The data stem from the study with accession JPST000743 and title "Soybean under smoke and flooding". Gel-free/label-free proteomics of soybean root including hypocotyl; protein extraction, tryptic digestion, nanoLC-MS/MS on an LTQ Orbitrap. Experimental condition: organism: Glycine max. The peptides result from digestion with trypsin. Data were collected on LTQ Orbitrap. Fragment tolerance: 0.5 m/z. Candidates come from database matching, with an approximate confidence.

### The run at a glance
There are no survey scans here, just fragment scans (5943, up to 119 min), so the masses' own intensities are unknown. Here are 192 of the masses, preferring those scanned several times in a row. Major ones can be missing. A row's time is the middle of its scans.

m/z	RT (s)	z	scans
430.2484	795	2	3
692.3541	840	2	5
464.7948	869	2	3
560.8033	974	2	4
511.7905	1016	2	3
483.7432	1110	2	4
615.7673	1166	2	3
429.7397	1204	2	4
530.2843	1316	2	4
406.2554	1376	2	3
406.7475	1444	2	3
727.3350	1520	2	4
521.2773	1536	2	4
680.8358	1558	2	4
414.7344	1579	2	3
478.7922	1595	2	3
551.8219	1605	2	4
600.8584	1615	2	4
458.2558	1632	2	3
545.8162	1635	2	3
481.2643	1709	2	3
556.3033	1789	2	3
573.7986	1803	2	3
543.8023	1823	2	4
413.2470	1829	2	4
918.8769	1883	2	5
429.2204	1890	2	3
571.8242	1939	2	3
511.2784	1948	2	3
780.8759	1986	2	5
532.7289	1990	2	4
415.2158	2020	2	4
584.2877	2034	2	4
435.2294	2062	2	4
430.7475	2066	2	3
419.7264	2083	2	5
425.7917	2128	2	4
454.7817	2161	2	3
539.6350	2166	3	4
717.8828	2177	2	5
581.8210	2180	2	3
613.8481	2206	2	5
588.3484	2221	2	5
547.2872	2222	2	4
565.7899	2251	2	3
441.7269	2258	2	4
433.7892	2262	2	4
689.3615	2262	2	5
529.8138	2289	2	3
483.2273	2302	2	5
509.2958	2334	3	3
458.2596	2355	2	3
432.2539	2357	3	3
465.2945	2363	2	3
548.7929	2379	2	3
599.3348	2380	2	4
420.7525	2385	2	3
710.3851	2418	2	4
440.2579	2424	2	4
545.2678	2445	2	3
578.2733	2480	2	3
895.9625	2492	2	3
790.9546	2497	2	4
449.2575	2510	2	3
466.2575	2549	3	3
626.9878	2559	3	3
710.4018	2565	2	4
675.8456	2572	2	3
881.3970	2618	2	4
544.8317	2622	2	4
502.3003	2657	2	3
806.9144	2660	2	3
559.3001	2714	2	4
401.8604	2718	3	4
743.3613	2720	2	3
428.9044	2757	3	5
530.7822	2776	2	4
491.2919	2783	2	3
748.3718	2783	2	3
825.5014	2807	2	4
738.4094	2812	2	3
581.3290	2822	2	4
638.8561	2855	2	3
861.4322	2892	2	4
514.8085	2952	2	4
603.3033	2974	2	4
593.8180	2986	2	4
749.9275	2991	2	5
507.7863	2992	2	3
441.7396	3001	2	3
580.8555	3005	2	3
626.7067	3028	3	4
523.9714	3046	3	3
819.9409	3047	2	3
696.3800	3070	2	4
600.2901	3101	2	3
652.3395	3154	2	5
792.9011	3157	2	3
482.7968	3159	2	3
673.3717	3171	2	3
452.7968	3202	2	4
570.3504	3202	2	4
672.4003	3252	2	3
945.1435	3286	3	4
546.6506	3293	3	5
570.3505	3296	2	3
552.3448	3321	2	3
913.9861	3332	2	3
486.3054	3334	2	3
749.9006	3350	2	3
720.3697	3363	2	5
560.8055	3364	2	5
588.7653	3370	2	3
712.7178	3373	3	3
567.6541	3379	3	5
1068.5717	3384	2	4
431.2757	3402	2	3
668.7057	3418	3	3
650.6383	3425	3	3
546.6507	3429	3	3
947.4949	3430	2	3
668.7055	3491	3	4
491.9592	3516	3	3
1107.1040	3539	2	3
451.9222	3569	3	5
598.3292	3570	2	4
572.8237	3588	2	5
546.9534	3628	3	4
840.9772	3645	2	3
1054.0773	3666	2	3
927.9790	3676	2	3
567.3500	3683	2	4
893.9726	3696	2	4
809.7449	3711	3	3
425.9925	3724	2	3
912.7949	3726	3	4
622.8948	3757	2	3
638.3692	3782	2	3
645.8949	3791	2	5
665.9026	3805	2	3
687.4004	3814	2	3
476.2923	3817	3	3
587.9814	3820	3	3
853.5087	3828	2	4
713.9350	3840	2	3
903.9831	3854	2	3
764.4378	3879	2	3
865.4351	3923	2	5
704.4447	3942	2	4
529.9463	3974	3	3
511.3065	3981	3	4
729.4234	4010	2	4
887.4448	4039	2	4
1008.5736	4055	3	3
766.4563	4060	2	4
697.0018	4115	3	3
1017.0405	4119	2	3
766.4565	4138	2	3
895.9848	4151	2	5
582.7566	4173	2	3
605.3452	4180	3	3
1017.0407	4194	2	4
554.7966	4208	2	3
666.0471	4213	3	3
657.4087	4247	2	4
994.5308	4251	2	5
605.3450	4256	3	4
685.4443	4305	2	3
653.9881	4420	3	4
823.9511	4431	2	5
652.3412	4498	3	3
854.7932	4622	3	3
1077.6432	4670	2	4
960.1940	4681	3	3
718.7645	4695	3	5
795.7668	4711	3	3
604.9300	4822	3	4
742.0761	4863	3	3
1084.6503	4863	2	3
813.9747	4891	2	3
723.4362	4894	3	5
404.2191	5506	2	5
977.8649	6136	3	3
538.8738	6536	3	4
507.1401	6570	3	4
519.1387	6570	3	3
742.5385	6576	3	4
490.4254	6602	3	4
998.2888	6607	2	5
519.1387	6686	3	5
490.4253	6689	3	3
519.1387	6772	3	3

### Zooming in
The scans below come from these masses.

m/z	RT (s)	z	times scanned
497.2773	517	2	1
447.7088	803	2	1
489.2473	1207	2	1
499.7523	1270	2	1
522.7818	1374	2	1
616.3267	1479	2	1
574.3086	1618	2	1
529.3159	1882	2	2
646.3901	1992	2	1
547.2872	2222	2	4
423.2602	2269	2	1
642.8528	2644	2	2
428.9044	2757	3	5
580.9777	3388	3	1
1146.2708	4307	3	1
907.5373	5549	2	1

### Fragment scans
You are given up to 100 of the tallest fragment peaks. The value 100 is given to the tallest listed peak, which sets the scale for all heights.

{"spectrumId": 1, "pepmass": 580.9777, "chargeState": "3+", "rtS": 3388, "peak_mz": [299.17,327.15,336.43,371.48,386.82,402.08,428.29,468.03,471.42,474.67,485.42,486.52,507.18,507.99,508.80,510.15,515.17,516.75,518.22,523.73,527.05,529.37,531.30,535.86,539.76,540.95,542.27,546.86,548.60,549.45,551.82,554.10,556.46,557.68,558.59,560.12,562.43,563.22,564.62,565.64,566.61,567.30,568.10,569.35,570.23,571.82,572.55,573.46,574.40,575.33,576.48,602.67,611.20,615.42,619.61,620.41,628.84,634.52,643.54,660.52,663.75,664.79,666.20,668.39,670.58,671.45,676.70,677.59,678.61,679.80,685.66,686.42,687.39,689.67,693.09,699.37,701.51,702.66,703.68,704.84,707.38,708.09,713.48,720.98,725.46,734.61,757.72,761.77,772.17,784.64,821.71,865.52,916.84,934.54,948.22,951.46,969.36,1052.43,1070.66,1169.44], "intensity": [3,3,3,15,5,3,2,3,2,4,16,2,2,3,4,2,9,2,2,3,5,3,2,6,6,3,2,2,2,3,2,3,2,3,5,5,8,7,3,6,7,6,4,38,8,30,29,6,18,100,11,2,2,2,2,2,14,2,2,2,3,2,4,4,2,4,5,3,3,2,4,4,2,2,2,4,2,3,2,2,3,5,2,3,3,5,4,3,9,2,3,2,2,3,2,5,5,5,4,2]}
Assignment: YYTISDLLTVSNPVR
Confidence: 0.99
Matched peaks:
m/z 299.17: a2
m/z 327.15: b2
m/z 371.48: y3
m/z 485.42: y4 or b8++
m/z 572.55: y5
m/z 573.46: y5 iso1
m/z 575.33: parent-H2O+++
m/z 628.84: b11++
m/z 671.45: y6
m/z 772.17: y7
m/z 969.36: b8
m/z 1070.66: b9

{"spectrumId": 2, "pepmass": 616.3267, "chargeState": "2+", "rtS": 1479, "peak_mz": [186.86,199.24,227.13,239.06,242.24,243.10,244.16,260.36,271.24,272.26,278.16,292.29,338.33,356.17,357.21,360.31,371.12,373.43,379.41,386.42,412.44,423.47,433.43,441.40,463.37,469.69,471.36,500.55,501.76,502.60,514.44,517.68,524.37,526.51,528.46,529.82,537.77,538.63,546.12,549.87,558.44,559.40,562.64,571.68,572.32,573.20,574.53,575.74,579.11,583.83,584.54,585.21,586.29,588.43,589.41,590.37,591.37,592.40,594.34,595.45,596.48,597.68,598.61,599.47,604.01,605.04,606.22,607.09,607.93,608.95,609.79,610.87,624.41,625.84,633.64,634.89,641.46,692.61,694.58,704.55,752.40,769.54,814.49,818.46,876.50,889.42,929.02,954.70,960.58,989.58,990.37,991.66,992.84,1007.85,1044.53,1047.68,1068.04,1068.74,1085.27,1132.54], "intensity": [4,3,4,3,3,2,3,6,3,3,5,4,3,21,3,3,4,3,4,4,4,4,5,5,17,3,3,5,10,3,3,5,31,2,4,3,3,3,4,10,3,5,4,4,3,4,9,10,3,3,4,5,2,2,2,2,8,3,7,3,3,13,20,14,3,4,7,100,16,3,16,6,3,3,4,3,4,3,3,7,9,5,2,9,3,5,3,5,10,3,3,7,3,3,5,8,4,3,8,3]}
Assignment: AISAANLQGQMK
Confidence: 0.99
Matched peaks:
m/z 244.16: a3
m/z 272.26: b3
m/z 278.16: y2
m/z 463.37: y4
m/z 524.37: y10++
m/z 528.46: b6
m/z 591.37: y5
m/z 592.40: y5 iso1
m/z 607.09: parent-H2O++
m/z 624.41: b7-NH3
m/z 641.46: b7
m/z 752.40: b8-NH3
m/z 769.54: b8
m/z 818.46: y7
m/z 954.70: b10
m/z 960.58: y9
m/z 1047.68: y10

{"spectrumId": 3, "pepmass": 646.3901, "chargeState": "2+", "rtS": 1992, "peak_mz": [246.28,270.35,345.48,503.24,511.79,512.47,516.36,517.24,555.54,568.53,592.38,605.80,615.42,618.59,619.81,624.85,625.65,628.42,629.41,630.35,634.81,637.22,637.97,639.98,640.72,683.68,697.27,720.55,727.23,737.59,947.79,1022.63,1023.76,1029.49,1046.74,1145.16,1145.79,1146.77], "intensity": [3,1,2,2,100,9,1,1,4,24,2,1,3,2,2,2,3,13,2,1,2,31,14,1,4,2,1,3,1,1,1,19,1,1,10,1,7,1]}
Assignment: GVLPQNQPLVVK
Confidence: 0.75
Other possibilities: GVLPQNQPIVVK (confidence 0.25)
I/L variants: identical fragment masses.
Matched peaks (best match):
m/z 246.28: y2
m/z 511.79: y9++
m/z 555.54: y5
m/z 568.53: y10++
m/z 637.22: parent-H2O++
m/z 720.55: b7-NH3
m/z 1022.63: y9
m/z 1023.76: y9 iso1
m/z 1046.74: b10
m/z 1145.79: b11
m/z 1146.77: b11 iso1

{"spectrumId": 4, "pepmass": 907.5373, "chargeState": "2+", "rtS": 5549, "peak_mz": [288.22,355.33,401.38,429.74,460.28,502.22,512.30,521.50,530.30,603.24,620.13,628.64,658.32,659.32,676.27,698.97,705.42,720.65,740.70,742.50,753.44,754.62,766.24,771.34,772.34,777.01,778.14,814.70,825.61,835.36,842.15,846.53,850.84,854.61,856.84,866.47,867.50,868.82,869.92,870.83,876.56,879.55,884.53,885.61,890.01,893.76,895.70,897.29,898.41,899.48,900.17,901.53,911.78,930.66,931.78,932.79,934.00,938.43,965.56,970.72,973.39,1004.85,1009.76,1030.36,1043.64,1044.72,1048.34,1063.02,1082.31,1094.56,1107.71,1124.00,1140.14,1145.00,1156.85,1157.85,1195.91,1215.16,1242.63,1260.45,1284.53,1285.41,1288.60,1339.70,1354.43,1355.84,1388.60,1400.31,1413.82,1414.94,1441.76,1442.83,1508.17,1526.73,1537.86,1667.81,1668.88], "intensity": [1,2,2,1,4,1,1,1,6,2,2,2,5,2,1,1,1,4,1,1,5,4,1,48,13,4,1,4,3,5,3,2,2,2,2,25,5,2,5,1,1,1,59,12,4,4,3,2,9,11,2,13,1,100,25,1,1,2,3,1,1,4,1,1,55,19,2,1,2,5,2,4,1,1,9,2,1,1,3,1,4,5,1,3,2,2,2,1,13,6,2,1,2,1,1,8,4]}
Assignment: DATIEQLLPIFLSLLK
Confidence: 0.99
Matched peaks:
m/z 401.38: b4
m/z 460.28: y4
m/z 530.30: b5
m/z 658.32: b6
m/z 659.32: b6 iso1
m/z 720.65: y6
m/z 753.44: b7-H2O
m/z 771.34: b7
m/z 772.34: b7 iso1
m/z 814.70: y14++
m/z 866.47: b8-H2O
m/z 884.53: b8
m/z 885.61: b8 iso1
m/z 898.41: parent-H2O++
m/z 899.48: parent-NH3++
m/z 930.66: y8
m/z 931.78: y8 iso1
m/z 1043.64: y9
m/z 1044.72: y9 iso1
m/z 1094.56: b10
m/z 1156.85: y10
m/z 1157.85: y10 iso1
m/z 1413.82: y12
m/z 1414.94: y12 iso1
m/z 1667.81: b15
m/z 1668.88: b15 iso1

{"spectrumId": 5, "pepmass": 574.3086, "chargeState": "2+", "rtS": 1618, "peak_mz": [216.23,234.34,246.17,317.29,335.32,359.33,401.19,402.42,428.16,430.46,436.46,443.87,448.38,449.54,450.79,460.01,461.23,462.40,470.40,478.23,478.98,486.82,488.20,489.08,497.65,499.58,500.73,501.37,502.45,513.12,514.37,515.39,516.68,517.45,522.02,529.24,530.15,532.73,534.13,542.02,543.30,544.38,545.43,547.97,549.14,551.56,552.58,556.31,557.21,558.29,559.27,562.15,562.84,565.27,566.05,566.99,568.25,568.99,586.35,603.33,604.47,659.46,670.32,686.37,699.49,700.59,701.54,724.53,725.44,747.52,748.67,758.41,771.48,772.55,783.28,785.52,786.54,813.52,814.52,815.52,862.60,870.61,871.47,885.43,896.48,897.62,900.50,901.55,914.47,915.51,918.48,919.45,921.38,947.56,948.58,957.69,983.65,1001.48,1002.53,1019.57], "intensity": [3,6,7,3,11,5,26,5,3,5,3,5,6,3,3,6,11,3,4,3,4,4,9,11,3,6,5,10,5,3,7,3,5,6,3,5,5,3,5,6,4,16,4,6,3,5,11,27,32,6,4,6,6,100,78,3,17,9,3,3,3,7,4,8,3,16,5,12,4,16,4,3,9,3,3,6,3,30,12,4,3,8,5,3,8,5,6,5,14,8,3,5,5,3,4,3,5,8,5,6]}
Assignment: REDLWITSK
Confidence: 0.99
Matched peaks:
m/z 234.34: y2
m/z 335.32: y3
m/z 401.19: b3
m/z 448.38: y4
m/z 501.37: b8++
m/z 514.37: b4
m/z 565.27: parent-H2O++
m/z 700.59: b5
m/z 701.54: b5 iso1
m/z 747.52: y6
m/z 748.67: y6 iso1
m/z 813.52: b6
m/z 814.52: b6 iso1
m/z 862.60: y7
m/z 896.48: b7-H2O
m/z 914.47: b7
m/z 915.51: b7 iso1
m/z 983.65: b8-H2O
m/z 1001.48: b8
m/z 1002.53: b8 iso1

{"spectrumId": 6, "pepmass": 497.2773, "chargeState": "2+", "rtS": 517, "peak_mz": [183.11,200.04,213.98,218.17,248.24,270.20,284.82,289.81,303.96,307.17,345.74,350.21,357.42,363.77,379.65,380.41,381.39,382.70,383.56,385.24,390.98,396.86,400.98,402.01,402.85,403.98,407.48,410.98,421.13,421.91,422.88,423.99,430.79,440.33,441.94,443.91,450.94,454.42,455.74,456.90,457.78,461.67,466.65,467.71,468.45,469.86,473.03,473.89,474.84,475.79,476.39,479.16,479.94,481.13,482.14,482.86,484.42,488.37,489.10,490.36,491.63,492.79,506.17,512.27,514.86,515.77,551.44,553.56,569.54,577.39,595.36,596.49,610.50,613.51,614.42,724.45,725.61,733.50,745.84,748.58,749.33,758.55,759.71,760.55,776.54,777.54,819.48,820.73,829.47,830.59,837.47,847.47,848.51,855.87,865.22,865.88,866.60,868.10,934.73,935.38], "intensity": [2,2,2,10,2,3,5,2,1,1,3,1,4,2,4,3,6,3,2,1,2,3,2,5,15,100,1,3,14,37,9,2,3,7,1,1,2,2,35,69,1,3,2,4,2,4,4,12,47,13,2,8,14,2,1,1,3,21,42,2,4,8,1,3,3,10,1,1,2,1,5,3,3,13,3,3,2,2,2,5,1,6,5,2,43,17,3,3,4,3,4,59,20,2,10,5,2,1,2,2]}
Assignment: RINQTYAK
Confidence: 0.99
Matched peaks:
m/z 218.17: y2
m/z 270.20: b2
m/z 381.39: y3
m/z 488.37: parent-H2O++
m/z 512.27: b4
m/z 595.36: b5-H2O
m/z 610.50: y5
m/z 613.51: b5
m/z 614.42: b5 iso1
m/z 724.45: y6
m/z 725.61: y6 iso1
m/z 758.55: b6-H2O
m/z 776.54: b6
m/z 777.54: b6 iso1
m/z 829.47: b7-H2O
m/z 837.47: y7
m/z 847.47: b7
m/z 848.51: b7 iso1

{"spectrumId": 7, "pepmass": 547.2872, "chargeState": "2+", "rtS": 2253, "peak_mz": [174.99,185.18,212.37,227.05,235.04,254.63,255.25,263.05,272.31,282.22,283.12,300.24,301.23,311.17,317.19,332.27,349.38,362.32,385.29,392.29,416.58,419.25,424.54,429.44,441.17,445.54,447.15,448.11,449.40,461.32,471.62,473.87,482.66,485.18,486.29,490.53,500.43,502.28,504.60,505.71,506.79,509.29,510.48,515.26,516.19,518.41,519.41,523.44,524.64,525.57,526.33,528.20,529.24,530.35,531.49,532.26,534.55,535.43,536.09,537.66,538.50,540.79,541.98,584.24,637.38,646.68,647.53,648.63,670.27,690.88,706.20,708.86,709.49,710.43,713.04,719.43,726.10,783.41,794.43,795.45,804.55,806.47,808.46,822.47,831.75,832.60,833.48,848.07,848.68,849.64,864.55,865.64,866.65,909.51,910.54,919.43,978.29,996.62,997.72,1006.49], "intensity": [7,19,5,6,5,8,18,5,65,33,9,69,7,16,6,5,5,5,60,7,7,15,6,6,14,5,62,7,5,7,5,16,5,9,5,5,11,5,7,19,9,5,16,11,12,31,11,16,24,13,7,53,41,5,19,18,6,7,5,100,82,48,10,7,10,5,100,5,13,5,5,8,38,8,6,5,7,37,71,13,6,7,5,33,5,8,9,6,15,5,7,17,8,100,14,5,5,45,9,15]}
Assignment: PSDFVYLPR
Confidence: 0.99
Matched peaks:
m/z 185.18: b2
m/z 255.25: y2-NH3
m/z 272.31: y2
m/z 282.22: b3-H2O
m/z 300.24: b3
m/z 385.29: y3
m/z 419.25: a4
m/z 447.15: b4
m/z 448.11: b4 iso1
m/z 647.53: y5
m/z 648.63: y5 iso1
m/z 709.49: b6
m/z 710.43: b6 iso1
m/z 794.43: y6
m/z 795.45: y6 iso1
m/z 804.55: b7-H2O
m/z 822.47: b7
m/z 909.51: y7
m/z 910.54: y7 iso1
m/z 996.62: y8
m/z 997.72: y8 iso1

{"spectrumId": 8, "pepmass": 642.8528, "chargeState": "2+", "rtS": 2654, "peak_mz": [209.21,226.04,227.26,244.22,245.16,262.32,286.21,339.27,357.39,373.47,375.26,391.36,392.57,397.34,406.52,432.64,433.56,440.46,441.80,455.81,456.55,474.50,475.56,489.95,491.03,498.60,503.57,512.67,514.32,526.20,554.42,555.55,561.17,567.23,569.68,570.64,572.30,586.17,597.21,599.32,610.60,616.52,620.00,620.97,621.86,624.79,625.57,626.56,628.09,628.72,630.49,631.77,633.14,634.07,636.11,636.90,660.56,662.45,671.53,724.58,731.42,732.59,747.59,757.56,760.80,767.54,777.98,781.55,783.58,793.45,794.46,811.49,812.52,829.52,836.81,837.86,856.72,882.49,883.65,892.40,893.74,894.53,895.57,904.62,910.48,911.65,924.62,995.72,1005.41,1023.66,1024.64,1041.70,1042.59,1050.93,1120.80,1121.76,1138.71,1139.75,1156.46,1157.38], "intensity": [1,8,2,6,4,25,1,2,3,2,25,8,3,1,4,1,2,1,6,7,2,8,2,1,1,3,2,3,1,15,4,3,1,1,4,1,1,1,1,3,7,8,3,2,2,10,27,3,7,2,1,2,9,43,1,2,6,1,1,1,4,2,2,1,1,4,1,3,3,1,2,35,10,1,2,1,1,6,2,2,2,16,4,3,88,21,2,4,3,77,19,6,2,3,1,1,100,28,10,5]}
Assignment: SFKYVWVLDK
Confidence: 0.99
Matched peaks:
m/z 244.22: y2-H2O
m/z 262.32: y2
m/z 357.39: y3-H2O
m/z 375.26: y3
m/z 474.50: y4
m/z 475.56: y4 iso1
m/z 526.20: b4 or y8++
m/z 625.57: b5
m/z 626.56: b5 iso1
m/z 634.07: parent-H2O++
m/z 660.56: y5
m/z 783.58: a6
m/z 794.46: b6-NH3
m/z 811.49: b6
m/z 812.52: b6 iso1
m/z 904.62: y7-H2O
m/z 910.48: b7
m/z 911.65: b7 iso1
m/z 995.72: a8
m/z 1023.66: b8
m/z 1024.64: b8 iso1
m/z 1138.71: b9
m/z 1139.75: b9 iso1

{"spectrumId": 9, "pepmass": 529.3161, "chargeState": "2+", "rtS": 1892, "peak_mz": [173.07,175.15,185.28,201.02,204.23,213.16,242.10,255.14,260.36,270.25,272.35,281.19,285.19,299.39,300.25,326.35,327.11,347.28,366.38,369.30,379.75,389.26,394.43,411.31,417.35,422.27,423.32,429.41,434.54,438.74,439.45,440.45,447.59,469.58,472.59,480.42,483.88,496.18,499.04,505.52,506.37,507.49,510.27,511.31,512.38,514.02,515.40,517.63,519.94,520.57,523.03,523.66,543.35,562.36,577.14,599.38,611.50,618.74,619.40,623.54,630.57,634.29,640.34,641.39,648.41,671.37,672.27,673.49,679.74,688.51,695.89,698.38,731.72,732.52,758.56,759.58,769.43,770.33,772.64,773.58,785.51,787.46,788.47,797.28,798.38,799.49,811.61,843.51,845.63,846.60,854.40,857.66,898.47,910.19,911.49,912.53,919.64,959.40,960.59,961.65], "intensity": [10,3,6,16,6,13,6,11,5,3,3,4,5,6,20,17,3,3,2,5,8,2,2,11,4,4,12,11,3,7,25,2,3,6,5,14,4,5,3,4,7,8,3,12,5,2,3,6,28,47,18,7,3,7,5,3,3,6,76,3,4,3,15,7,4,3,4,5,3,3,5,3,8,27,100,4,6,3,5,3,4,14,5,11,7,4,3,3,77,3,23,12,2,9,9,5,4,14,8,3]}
Assignment: not identified

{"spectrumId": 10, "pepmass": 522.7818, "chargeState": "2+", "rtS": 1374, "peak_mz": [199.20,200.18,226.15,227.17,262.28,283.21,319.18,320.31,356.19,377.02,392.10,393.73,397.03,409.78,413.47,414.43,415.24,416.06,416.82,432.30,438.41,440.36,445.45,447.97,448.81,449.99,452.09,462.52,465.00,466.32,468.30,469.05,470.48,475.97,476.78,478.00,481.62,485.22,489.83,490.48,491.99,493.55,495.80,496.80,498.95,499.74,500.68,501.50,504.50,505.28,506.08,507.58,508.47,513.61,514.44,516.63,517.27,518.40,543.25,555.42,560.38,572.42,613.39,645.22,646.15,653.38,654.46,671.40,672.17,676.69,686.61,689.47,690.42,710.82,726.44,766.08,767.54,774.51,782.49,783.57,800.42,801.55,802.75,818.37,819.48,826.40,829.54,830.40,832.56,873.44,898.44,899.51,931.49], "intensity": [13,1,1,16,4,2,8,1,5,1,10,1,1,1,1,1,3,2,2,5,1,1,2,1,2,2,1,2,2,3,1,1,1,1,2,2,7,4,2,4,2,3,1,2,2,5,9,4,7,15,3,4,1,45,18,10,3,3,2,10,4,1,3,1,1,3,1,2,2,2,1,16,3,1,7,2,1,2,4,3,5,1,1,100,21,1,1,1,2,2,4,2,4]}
Assignment: LLEEQLGDK
Confidence: 0.98
Matched peaks:
m/z 199.20: a2
m/z 227.17: b2
m/z 262.28: y2
m/z 319.18: y3
m/z 356.19: b3
m/z 415.24: y4-NH3
m/z 432.30: y4
m/z 466.32: y8++
m/z 485.22: b4
m/z 513.61: parent-H2O++
m/z 560.38: y5
m/z 613.39: b5
m/z 671.40: y6-H2O
m/z 689.47: y6
m/z 690.42: y6 iso1
m/z 726.44: b6
m/z 800.42: y7-H2O
m/z 801.55: y7-H2O iso1
m/z 818.37: y7
m/z 819.48: y7 iso1
m/z 898.44: b8
m/z 899.51: b8 iso1
m/z 931.49: y8

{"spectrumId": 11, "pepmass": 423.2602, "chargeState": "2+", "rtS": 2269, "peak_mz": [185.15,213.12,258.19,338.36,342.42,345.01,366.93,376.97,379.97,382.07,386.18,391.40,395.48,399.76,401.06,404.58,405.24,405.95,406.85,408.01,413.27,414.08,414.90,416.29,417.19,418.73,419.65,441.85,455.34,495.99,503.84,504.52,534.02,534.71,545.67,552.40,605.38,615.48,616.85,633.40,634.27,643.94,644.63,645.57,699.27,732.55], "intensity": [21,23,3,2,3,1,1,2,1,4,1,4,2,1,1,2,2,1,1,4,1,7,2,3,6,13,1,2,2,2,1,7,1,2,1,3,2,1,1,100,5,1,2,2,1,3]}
Assignment: LVEIPFK
Confidence: 0.99
Matched peaks:
m/z 185.15: a2
m/z 213.12: b2
m/z 342.42: b3
m/z 391.40: y3
m/z 504.52: y4
m/z 552.40: b5
m/z 633.40: y5
m/z 634.27: y5 iso1
m/z 732.55: y6

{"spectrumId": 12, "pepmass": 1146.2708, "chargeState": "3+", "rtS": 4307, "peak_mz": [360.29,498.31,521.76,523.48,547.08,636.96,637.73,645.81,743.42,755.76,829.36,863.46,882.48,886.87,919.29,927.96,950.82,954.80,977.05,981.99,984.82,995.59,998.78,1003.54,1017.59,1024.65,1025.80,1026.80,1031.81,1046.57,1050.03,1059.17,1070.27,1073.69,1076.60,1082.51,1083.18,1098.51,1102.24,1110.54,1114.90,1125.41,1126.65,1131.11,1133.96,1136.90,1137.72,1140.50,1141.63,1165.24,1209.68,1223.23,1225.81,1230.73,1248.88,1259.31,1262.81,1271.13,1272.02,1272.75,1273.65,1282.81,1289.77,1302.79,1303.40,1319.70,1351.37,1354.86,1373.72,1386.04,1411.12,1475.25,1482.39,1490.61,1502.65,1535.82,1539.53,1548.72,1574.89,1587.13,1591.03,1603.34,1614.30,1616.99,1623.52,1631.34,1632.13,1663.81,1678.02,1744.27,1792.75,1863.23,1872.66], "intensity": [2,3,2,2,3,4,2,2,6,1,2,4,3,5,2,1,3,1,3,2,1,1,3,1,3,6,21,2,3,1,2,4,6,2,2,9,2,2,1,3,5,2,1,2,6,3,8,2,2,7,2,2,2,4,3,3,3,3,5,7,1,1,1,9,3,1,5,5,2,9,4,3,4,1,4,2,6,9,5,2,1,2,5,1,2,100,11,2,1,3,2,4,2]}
Assignment: YVAVGNEVSPVGGSSSVAQYVLPAIQNVYQAIR with an M+1 precursor
Confidence: 0.90
Matched peaks:
m/z 636.96: y11++
m/z 863.46: y7
m/z 1025.80: b21++
m/z 1082.51: b22++
m/z 1259.31: y24++
m/z 1272.75: y11
m/z 1273.65: y11 iso1
m/z 1302.79: y25++
m/z 1386.04: y12
m/z 1475.25: b29++
m/z 1539.53: b30++
m/z 1574.89: b31++
m/z 1631.34: b32++

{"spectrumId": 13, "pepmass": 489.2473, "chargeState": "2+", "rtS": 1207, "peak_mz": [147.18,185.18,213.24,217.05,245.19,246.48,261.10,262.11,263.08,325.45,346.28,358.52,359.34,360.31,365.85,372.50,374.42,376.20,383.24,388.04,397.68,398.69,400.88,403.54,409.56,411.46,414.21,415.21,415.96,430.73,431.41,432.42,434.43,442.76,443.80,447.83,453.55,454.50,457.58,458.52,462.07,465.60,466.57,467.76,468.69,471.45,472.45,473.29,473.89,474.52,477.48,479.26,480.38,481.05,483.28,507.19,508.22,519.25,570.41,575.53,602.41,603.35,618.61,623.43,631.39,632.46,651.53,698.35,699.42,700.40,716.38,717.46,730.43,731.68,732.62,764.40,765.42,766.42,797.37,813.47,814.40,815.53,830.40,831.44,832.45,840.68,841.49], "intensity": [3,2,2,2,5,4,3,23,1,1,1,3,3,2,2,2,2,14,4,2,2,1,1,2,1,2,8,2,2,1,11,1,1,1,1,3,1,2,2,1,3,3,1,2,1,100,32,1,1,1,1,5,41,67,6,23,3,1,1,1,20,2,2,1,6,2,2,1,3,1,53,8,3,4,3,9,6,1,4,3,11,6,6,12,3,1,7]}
Assignment: FNNMPQVK
Confidence: 0.99
Matched peaks:
m/z 147.18: y1
m/z 245.19: b2-NH3
m/z 262.11: b2
m/z 376.20: b3
m/z 471.45: y4
m/z 472.45: y4 iso1
m/z 479.26: a4
m/z 480.38: parent-H2O++
m/z 507.19: b4
m/z 508.22: b4 iso1
m/z 602.41: y5
m/z 603.35: y5 iso1
m/z 699.42: y6-NH3
m/z 700.40: y6-NH3 iso1
m/z 716.38: y6
m/z 717.46: y6 iso1
m/z 814.40: b7-NH3
m/z 815.53: b7-NH3 iso1
m/z 830.40: y7
m/z 831.44: b7
m/z 832.45: b7 iso1

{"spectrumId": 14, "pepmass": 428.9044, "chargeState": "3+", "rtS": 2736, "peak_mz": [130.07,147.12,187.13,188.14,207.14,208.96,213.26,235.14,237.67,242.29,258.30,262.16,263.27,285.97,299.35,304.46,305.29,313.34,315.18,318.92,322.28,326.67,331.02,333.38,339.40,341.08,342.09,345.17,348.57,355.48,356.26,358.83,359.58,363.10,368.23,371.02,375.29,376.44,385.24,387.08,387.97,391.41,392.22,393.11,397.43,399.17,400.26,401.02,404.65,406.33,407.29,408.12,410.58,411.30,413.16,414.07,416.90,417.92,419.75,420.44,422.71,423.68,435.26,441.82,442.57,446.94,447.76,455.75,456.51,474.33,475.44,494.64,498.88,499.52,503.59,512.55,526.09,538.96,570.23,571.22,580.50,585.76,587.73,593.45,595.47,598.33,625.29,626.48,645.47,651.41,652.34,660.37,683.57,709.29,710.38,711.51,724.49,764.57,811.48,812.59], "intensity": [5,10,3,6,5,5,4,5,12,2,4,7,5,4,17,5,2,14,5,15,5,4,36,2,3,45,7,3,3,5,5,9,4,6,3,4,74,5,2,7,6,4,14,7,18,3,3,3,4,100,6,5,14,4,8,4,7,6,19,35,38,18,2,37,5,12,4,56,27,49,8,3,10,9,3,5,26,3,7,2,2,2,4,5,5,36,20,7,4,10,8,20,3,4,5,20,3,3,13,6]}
Same neutral mass as scan 8, at another charge. The peaks in common include that scan's b5, b6, y2, y3, y4 and y5.
Assignment: SFKYVWVLDK
Confidence: 0.99
Matched peaks:
m/z 147.12: y1
m/z 207.14: a2
m/z 235.14: b2
m/z 237.67: y4++
m/z 262.16: y2
m/z 313.34: b5++
m/z 331.02: y5++
m/z 375.29: y3
m/z 376.44: y3 iso1
m/z 397.43: b6-H2O++
m/z 406.33: b6++
m/z 446.94: b7-H2O++
m/z 455.75: b7++
m/z 474.33: y4
m/z 475.44: y4 iso1
m/z 526.09: y8++
m/z 625.29: b5
m/z 626.48: b5 iso1
m/z 660.37: y5
m/z 811.48: b6
m/z 812.59: b6 iso1

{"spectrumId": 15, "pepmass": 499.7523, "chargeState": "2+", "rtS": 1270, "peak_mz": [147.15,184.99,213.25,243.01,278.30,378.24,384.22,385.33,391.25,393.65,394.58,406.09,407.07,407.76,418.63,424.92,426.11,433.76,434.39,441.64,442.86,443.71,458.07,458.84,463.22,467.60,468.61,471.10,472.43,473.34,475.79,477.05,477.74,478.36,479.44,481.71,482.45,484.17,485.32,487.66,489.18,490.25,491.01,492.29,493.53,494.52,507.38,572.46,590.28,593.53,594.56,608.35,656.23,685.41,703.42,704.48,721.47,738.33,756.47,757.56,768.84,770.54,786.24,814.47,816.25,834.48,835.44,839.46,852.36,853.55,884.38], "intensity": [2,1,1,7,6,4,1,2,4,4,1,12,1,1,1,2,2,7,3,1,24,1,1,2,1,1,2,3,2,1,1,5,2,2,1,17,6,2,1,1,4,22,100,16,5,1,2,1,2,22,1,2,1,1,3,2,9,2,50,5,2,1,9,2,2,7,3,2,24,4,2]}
Assignment: GGQYTTLMK
Confidence: 0.99
Matched peaks:
m/z 147.15: y1
m/z 243.01: b3
m/z 278.30: y2
m/z 378.24: a4
m/z 391.25: y3
m/z 406.09: b4
m/z 407.07: b4 iso1
m/z 442.86: y7++
m/z 489.18: b5-H2O
m/z 490.25: b5-NH3
m/z 491.01: parent-H2O++
m/z 492.29: y4
m/z 507.38: b5
m/z 590.28: b6-H2O
m/z 593.53: y5
m/z 594.56: y5 iso1
m/z 608.35: b6
m/z 703.42: b7-H2O
m/z 721.47: b7
m/z 756.47: y6
m/z 757.56: y6 iso1
m/z 834.48: b8-H2O
m/z 852.36: b8
m/z 853.55: b8 iso1

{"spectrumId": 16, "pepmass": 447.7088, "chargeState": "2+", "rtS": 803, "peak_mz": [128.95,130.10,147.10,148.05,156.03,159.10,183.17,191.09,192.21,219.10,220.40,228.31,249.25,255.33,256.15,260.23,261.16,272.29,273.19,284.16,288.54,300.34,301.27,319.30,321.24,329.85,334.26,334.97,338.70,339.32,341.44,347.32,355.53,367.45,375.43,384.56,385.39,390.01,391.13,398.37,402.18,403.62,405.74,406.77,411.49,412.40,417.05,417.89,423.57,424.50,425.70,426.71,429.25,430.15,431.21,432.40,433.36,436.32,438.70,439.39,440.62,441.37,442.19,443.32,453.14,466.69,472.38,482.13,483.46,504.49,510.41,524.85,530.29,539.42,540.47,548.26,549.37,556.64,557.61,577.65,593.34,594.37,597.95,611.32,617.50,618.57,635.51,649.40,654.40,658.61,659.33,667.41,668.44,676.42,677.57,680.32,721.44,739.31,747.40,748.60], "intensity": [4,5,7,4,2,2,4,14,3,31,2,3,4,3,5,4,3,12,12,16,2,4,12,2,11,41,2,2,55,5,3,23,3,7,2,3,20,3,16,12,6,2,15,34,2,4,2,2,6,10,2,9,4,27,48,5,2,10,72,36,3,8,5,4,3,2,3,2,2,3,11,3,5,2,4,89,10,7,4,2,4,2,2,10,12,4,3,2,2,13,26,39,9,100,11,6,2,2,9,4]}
Assignment: FAQYTGAH
Confidence: 0.99
Matched peaks:
m/z 191.09: a2
m/z 219.10: b2
m/z 284.16: y3
m/z 319.30: a3
m/z 338.70: y6++
m/z 347.32: b3
m/z 385.39: y4
m/z 438.70: parent-H2O++
m/z 510.41: b4
m/z 530.29: y5-H2O
m/z 548.26: y5
m/z 549.37: y5 iso1
m/z 593.34: b5-H2O
m/z 611.32: b5
m/z 659.33: y6-NH3
m/z 676.42: y6
m/z 677.57: y6 iso1
m/z 721.44: b7-H2O
m/z 739.31: b7
m/z 747.40: y7

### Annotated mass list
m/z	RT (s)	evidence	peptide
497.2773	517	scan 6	RINQTYAK
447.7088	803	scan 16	FAQYTGAH
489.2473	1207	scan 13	FNNMPQVK
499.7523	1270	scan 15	GGQYTTLMK
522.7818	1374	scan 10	LLEEQLGDK
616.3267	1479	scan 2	AISAANLQGQMK
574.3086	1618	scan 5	REDLWITSK
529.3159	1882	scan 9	unknown
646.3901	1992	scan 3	GVLPQNQPLVVK (I or L uncertain)
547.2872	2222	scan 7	PSDFVYLPR
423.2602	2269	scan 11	LVEIPFK
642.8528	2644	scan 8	SFKYVWVLDK
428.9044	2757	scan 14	SFKYVWVLDK
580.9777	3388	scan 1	YYTISDLLTVSNPVR
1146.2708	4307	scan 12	YVAVGNEVSPVGGSSSVAQYVLPAIQNVYQAIR with an M+1 precursor
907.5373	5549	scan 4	DATIEQLLPIFLSLLK